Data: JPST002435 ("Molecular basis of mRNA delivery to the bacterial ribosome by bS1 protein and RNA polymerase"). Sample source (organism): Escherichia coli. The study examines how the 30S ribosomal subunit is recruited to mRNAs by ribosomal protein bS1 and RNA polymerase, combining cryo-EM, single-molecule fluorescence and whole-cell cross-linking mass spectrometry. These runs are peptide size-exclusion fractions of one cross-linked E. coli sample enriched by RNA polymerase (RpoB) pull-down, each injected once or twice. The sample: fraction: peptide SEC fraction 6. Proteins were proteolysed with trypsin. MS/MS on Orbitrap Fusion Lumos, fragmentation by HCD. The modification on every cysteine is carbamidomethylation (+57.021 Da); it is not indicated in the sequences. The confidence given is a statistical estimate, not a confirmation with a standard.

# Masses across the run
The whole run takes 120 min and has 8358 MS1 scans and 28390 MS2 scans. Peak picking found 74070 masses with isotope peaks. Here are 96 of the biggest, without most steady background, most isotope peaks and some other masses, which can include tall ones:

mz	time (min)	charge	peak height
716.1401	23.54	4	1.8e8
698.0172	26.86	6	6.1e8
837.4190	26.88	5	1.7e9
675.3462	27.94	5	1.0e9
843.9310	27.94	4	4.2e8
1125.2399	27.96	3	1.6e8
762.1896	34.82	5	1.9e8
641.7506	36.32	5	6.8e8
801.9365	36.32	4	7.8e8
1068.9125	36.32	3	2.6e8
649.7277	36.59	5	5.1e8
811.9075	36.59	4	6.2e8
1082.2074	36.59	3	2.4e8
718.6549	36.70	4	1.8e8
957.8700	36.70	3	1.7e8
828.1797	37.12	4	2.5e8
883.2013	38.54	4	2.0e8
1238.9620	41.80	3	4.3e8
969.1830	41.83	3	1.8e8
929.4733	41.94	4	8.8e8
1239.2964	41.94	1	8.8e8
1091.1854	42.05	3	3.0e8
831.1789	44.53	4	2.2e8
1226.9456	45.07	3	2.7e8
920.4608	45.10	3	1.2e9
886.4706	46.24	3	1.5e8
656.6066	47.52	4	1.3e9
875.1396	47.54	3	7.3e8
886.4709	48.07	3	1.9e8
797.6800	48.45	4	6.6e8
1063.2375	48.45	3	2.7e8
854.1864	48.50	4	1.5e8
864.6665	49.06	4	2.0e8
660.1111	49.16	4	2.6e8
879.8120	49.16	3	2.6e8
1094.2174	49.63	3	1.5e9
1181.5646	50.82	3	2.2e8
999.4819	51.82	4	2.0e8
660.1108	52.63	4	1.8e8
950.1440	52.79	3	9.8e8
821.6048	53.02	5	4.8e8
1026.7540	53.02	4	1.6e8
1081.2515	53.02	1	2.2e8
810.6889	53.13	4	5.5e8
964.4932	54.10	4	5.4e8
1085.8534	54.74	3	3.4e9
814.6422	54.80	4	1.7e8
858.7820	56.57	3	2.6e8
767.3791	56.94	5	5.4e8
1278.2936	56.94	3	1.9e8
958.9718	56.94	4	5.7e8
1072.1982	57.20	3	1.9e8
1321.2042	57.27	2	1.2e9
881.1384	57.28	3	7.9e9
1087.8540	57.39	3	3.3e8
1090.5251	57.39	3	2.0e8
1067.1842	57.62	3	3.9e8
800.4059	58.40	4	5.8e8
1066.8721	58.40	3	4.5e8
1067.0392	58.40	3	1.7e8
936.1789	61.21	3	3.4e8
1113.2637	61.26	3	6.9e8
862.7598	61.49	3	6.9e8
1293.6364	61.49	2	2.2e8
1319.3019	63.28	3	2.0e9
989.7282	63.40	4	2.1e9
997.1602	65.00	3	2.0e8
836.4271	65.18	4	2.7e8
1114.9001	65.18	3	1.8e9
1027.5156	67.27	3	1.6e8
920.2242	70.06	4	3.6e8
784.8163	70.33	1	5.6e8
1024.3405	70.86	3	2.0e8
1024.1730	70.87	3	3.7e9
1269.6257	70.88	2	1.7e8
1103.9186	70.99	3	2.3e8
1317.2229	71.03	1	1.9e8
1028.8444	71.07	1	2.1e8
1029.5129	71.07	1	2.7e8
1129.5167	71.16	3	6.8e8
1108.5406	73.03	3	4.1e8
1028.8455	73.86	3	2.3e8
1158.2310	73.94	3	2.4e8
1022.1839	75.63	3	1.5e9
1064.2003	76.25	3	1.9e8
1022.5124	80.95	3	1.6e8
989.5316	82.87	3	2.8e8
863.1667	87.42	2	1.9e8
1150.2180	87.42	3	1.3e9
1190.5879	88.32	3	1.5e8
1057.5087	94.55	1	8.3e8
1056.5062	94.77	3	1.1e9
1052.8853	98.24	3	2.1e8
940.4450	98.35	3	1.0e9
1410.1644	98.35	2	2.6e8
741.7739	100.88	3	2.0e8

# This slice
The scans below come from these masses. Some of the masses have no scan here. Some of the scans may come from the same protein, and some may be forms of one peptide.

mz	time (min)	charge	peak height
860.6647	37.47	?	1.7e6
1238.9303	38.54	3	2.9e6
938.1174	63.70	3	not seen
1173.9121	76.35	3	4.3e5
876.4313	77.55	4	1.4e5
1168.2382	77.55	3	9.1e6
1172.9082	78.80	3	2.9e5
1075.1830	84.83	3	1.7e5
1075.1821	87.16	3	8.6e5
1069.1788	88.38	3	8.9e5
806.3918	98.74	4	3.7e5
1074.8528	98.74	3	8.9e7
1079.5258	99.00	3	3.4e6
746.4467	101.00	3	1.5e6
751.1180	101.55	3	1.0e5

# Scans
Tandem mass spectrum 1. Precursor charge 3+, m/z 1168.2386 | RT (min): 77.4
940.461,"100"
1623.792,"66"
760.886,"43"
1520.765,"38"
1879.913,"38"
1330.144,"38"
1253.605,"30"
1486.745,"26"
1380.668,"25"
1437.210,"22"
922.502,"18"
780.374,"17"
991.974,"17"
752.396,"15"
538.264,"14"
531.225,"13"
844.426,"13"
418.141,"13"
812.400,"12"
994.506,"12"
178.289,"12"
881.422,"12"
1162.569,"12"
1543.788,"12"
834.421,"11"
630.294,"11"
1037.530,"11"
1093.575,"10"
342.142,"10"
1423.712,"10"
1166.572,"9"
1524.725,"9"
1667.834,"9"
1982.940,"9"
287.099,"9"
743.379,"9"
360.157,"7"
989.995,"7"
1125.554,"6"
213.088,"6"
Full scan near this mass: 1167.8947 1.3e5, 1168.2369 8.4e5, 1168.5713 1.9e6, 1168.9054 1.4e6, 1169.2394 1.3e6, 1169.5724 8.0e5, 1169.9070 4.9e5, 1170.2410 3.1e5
Best match: GDNMIVLTPSDHMLVPDFPGLSEDGITITFDR
Estimated confidence: high
Interpreted peaks:
538.264: y4
752.396: y6 +TI
922.502: y8 +GI
1037.530: y9 +D
1166.572: y10 +E
1253.605: y11 +S
1423.712: y13 +GL
1520.765: y14 +P
760.886: y14²⁺
1667.834: y15 +F
834.421: y15²⁺
1879.913: y17 +PD
940.461: y17²⁺
989.995: y18²⁺ +V
1330.144: y24²⁺
1380.668: y25²⁺ +T
1437.210: y26²⁺ +L
1486.745: y27²⁺ +V
287.099: b3 +GDN
418.141: b4 +M
531.225: b5 +I
630.294: b6 +V
743.379: b7 +L
844.426: b8 +T
1524.725: b14
1623.792: b15 +V
812.400: b15²⁺
1982.940: b18 +PDF
991.974: b18²⁺
1125.554: b21²⁺ +PGL
1162.569: parent-NH3³⁺
213.088: internal-PD
360.157: internal-PDF

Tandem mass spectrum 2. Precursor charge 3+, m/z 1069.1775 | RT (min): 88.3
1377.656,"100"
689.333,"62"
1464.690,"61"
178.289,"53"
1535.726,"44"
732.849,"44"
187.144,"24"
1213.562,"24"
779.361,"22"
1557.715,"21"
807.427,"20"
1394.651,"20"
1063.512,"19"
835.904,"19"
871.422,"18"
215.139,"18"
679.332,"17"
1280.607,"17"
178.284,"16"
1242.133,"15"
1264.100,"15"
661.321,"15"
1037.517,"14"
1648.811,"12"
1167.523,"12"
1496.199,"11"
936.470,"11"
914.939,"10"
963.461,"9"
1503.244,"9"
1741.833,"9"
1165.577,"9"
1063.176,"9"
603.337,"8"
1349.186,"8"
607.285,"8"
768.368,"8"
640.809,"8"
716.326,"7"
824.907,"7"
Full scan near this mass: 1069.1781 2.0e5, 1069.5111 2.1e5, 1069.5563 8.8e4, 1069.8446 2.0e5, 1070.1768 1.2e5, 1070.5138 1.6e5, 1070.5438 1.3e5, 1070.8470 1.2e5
Best match: TIYDSVYN[Ammonia-loss]DLINYLASPDQTEGFDDLIK
Estimated confidence: medium
Interpreted peaks:
187.144: y3²⁺ +LIK
603.337: y5 +DD
807.427: y7 +GF
936.470: y8 +E
1037.517: y9 +T
1165.577: y10 +Q
640.809: y11²⁺ +D
1377.656: y12 +P
689.333: y12²⁺
1464.690: y13 +S
732.849: y13²⁺
1535.726: y14 +A
768.368: y14²⁺
1648.811: y15 +L
824.907: y15²⁺
963.461: y17²⁺ +NY
1264.100: y22²⁺
1496.199: y26²⁺
215.139: b2 +TI
679.332: b6
1167.523: b10
1280.607: b11 +I
1394.651: b12 +N
1557.715: b13 +Y
1741.833: b15 +LA
661.321: b6-H2O
1063.176: parent-H2O³⁺
1063.512: parent-H2O³⁺ isotope

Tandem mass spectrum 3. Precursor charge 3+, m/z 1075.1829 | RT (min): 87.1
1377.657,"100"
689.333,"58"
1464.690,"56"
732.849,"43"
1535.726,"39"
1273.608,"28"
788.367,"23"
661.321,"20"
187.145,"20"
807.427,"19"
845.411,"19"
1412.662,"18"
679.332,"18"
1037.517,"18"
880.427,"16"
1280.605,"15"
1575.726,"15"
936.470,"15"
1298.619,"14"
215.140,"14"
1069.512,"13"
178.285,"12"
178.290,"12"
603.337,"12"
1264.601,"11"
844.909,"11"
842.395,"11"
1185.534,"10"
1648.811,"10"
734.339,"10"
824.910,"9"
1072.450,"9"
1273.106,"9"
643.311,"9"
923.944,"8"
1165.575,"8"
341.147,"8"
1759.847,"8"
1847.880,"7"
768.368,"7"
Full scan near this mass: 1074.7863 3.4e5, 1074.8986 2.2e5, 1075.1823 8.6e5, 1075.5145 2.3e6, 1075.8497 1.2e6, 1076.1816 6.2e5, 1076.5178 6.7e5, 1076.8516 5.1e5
Best match: TIYDSVYN[Deamidated]DLINYLASPDQTEGFDDLIK
Estimated confidence: fairly high
Interpreted peaks:
187.145: y3²⁺ +LIK
603.337: y5 +DD
807.427: y7 +GF
936.470: y8 +E
1037.517: y9 +T
1165.575: y10 +Q
1280.605: y11 +D
1377.657: y12 +P
689.333: y12²⁺
1464.690: y13 +S
732.849: y13²⁺
1535.726: y14 +A
768.368: y14²⁺
1648.811: y15 +L
824.910: y15²⁺
1273.106: y22²⁺
215.140: b2 +TI
679.332: b6
842.395: b7 +Y
1072.450: b9 +N[Deamidated]D
1185.534: b10 +L
1298.619: b11 +I
1412.662: b12 +N
1575.726: b13 +Y
1759.847: b15 +LA
1264.601: y22-NH3²⁺
661.321: b6-H2O
1069.512: parent-NH3³⁺
341.147: internal-PDQ

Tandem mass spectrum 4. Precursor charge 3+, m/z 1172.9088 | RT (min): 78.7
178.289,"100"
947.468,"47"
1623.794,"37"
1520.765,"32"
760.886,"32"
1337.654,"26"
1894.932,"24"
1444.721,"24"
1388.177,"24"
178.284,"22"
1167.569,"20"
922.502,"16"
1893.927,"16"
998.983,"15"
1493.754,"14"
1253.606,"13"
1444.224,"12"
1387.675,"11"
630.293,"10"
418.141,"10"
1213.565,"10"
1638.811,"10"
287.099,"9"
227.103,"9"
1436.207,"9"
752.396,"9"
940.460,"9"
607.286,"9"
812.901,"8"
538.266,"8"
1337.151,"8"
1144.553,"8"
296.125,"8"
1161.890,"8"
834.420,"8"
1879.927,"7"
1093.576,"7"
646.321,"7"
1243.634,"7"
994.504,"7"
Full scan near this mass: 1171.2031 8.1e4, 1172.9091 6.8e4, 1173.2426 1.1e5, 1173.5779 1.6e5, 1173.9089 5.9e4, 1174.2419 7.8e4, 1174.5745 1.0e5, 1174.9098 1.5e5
Best match: none found

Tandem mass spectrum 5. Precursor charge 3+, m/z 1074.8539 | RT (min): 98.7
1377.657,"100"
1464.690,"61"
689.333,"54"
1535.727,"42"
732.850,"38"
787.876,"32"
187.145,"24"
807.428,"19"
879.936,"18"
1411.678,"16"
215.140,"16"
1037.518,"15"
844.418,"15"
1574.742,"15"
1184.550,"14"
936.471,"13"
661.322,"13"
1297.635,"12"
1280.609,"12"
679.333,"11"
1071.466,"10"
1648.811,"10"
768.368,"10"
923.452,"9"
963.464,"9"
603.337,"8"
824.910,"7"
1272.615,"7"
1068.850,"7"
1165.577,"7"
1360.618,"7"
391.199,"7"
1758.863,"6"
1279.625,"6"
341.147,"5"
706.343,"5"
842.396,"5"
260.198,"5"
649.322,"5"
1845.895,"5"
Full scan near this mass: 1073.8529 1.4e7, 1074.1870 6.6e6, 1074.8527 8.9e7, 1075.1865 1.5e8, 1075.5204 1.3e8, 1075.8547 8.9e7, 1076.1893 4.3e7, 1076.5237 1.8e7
Relative to scan 3, this peptide measures about 0.99 Da lighter. The peaks in common include that scan's y12, y12²⁺, y13, y13²⁺, y14, y14²⁺, y15 and y15²⁺. Moved by the same mass: scan 3's b9 to 1071.466, b10 to 1184.550, b11 to 1297.635, b12 to 1411.678, b13 to 1574.742.
Best match: TIYDSVYNDLINYLASPDQTEGFDDLIK
Estimated confidence: high
Interpreted peaks:
260.198: y2 +IK
187.145: y3²⁺ +L
603.337: y5 +DD
807.428: y7 +GF
936.471: y8 +E
1037.518: y9 +T
1165.577: y10 +Q
1280.609: y11 +D
1377.657: y12 +P
689.333: y12²⁺
1464.690: y13 +S
732.850: y13²⁺
1535.727: y14 +A
768.368: y14²⁺
1648.811: y15 +L
824.910: y15²⁺
963.464: y17²⁺ +NY
1272.615: y22²⁺
215.140: b2 +TI
679.333: b6
842.396: b7 +Y
1071.466: b9 +ND
1184.550: b10 +L
1297.635: b11 +I
1411.678: b12 +N
1574.742: b13 +Y
1758.863: b15 +LA
1845.895: b16 +S
661.322: b6-H2O
1279.625: b11-H2O
1068.850: parent-H2O³⁺
341.147: internal-PDQ
391.199: internal-INY

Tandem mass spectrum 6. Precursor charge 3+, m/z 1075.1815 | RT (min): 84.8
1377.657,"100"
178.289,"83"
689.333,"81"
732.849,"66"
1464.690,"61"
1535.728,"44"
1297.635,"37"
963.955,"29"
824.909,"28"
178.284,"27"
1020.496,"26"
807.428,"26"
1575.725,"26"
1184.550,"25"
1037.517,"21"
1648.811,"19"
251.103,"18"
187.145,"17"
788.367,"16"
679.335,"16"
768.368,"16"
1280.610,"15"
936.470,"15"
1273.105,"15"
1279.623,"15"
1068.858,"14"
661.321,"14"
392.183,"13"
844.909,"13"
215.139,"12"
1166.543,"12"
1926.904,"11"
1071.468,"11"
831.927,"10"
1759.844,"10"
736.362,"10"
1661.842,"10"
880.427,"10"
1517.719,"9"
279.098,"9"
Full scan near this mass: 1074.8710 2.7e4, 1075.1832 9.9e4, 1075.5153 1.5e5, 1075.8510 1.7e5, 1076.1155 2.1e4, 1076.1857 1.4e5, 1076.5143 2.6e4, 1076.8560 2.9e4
The same precursor as scan 3, but 2 min earlier. A modification may sit on another residue here, which would move the fragments between the two sites. The peaks in common include that scan's y12²⁺, y13, y13²⁺, y14, y14²⁺, y15, y15²⁺ and y22²⁺.
Best match: TIYDSVYNDLIN[Deamidated]YLASPDQTEGFDDLIK
Estimated confidence: fairly high
Interpreted peaks:
187.145: y3²⁺ +LIK
807.428: y7
936.470: y8 +E
1037.517: y9 +T
1280.610: y11 +DQ
1377.657: y12 +P
689.333: y12²⁺
1464.690: y13 +S
732.849: y13²⁺
1535.728: y14 +A
768.368: y14²⁺
1648.811: y15 +L
824.909: y15²⁺
1926.904: y17 +N[Deamidated]Y
963.955: y17²⁺
1020.496: y18²⁺ +I
1273.105: y22²⁺
215.139: b2 +TI
679.335: b6
1071.468: b9 +YND
1184.550: b10 +L
1297.635: b11 +I
1575.725: b13 +N[Deamidated]Y
1759.844: b15 +LA
1517.719: y14-H2O
661.321: b6-H2O
1166.543: b10-H2O
1279.623: b11-H2O
251.103: internal-YD-CO
279.098: internal-YD
392.183: internal-IYD

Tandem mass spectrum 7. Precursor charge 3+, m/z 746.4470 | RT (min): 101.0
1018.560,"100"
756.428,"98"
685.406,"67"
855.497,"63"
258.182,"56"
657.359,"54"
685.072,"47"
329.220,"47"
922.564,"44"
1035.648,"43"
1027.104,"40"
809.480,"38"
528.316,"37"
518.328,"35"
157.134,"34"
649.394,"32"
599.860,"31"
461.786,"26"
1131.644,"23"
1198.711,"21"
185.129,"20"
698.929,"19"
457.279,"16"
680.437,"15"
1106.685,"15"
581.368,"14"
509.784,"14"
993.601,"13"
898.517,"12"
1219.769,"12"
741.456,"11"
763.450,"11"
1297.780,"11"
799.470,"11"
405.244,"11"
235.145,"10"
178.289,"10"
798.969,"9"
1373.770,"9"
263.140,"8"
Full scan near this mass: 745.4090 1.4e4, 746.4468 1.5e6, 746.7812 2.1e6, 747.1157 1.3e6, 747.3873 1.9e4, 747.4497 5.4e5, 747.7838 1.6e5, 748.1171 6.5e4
Best match: none found

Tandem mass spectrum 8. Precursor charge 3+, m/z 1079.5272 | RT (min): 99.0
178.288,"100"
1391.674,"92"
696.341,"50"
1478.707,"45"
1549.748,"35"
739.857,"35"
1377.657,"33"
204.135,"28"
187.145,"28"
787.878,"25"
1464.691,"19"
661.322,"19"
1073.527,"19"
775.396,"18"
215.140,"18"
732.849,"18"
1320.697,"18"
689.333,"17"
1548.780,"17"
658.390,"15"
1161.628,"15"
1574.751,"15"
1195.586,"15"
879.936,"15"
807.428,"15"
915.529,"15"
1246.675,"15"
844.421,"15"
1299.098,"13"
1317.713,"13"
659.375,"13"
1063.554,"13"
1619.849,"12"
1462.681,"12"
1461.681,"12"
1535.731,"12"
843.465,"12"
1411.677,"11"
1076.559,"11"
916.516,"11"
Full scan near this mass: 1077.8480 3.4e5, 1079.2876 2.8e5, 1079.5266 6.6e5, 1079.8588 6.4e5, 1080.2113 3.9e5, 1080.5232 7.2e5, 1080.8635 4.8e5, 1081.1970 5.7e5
Best match: unknown

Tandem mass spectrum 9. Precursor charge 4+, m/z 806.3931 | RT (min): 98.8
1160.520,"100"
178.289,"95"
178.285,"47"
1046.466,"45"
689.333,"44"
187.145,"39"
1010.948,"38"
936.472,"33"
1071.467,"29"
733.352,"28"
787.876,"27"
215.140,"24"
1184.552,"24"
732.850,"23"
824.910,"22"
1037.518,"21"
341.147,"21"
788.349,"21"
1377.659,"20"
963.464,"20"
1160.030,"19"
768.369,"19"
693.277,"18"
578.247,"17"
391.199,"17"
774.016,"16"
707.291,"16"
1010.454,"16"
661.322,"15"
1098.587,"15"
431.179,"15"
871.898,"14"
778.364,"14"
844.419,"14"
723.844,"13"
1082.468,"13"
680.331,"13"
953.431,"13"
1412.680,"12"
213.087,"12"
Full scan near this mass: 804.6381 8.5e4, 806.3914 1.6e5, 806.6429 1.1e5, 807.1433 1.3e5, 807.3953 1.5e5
The same neutral mass as scan 5, at another charge and at about the same time. Recurring here: that scan's y8, y9, y12, y12²⁺, y13²⁺, y14²⁺, y15²⁺ and y17²⁺.
Best match: TIYDSVYNDLINYLASPDQTEGFDDLIK
Estimated confidence: fairly high
Interpreted peaks:
187.145: y3²⁺ +LIK
936.472: y8
1037.518: y9 +T
1377.659: y12 +PDQ
689.333: y12²⁺
732.850: y13²⁺ +S
768.369: y14²⁺ +A
824.910: y15²⁺ +L
963.464: y17²⁺ +NY
215.140: b2 +TI
1071.467: b9
1184.552: b10 +L
680.331: y12-H2O²⁺
723.844: y13-H2O²⁺
661.322: b6-H2O
341.147: internal-PDQ
391.199: internal-INY
733.352: y13²⁺ isotope

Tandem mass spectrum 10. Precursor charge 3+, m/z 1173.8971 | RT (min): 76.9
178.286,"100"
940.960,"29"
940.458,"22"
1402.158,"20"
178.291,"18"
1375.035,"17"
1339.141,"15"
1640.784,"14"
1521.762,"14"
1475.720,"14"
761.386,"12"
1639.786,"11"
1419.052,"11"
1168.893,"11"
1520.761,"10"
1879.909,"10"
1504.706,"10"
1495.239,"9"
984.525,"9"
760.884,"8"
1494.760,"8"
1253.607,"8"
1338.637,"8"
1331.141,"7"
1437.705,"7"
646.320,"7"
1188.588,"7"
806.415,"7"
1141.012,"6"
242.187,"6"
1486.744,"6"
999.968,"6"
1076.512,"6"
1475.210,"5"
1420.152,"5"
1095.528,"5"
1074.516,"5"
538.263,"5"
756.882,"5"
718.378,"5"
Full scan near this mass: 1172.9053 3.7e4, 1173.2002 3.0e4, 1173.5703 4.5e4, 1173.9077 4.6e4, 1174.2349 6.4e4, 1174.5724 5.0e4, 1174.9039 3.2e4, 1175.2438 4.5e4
Best match: GDN[Deamidated]MIVLTPSDHM[Oxidation]LVPDFPGLSEDGITITFDR
Estimated confidence: low
Interpreted peaks:
538.263: y4
1253.607: y11
1520.761: y14 +PGL
760.884: y14²⁺
1879.909: y17 +PDF
940.458: y17²⁺
1188.588: y21²⁺
1640.784: b15
761.386: y14²⁺ isotope
940.960: y17²⁺ isotope
1521.762: y14 isotope

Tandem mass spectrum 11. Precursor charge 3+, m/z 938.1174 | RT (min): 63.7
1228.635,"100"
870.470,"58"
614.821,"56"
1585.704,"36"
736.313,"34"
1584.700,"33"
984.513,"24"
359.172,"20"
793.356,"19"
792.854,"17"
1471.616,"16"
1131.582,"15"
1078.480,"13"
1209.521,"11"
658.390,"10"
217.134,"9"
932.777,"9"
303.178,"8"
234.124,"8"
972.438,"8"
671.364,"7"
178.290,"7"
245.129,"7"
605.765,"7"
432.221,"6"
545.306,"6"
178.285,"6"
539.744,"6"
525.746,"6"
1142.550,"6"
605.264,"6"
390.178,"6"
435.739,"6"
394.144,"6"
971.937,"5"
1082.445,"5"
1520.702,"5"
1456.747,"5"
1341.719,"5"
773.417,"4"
Best match: NFQFASHM[Oxidation]VMFDLPFNPDLLEQR
Estimated confidence: high
Interpreted peaks:
303.178: y2 +QR
432.221: y3 +E
545.306: y4 +L
658.390: y5 +L
773.417: y6 +D
870.470: y7 +P
435.739: y7²⁺
984.513: y8 +N
1131.582: y9 +F
1228.635: y10 +P
614.821: y10²⁺
1341.719: y11 +L
671.364: y11²⁺
1456.747: y12 +D
390.178: b3 +NFQ
1078.480: b9
539.744: b9²⁺
1209.521: b10 +M
605.264: b10²⁺
1471.616: b12 +FD
736.313: b12²⁺
1584.700: b13 +L
792.854: b13²⁺
971.937: b16²⁺ +PFN
1520.702: b13-CH4SO
234.124: a2
217.134: internal-PF-CO
245.129: internal-PF
359.172: internal-PFN
394.144: internal-MFD
605.765: b10²⁺ isotope
793.356: b13²⁺ isotope
972.438: b16²⁺ isotope
1585.704: b13 isotope

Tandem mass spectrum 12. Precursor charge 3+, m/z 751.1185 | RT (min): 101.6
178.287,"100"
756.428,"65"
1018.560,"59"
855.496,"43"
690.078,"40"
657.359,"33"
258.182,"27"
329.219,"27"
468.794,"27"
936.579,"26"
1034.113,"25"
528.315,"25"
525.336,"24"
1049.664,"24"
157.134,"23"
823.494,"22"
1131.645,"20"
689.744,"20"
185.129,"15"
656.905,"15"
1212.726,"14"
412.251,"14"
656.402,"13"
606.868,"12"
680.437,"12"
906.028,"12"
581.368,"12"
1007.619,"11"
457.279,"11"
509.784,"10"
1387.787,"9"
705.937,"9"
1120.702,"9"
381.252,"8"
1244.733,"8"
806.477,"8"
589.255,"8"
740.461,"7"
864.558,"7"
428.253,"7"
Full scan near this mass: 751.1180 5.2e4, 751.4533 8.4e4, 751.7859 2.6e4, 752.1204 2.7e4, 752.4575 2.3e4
Best match: unassigned

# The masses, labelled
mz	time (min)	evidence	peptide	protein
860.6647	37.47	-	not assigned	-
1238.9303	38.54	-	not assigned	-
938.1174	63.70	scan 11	NFQFASHM[Oxidation]VMFDLPFNPDLLEQR	rapA
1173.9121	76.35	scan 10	GDN[Deamidated]MIVLTPSDHM[Oxidation]LVPDFPGLSEDGITITFDR (only a guess)	rapA, if the peptide is right
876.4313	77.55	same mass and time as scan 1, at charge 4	GDNMIVLTPSDHMLVPDFPGLSEDGITITFDR	rapA
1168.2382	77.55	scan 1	GDNMIVLTPSDHMLVPDFPGLSEDGITITFDR	rapA
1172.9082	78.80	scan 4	not assigned	-
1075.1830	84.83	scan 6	TIYDSVYNDLIN[Deamidated]YLASPDQTEGFDDLIK	rapA
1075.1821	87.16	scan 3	TIYDSVYN[Deamidated]DLINYLASPDQTEGFDDLIK	rapA
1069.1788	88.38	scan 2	TIYDSVYN[Ammonia-loss]DLINYLASPDQTEGFDDLIK (uncertain)	rapA, if the peptide is right
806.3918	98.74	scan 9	TIYDSVYNDLINYLASPDQTEGFDDLIK	rapA
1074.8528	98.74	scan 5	TIYDSVYNDLINYLASPDQTEGFDDLIK	rapA
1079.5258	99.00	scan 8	not assigned	-
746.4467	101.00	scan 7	not assigned	-
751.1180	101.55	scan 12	not assigned	-

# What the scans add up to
- Scans 1, 3, 5, 6, 9 and 11: 3 peptides of RNA polymerase-associated protein RapA (rapA, P60241). These scans cover residues 571-593, 641-668 and 734-765 of its 968 residues. Scans 2 and 10 may belong here too.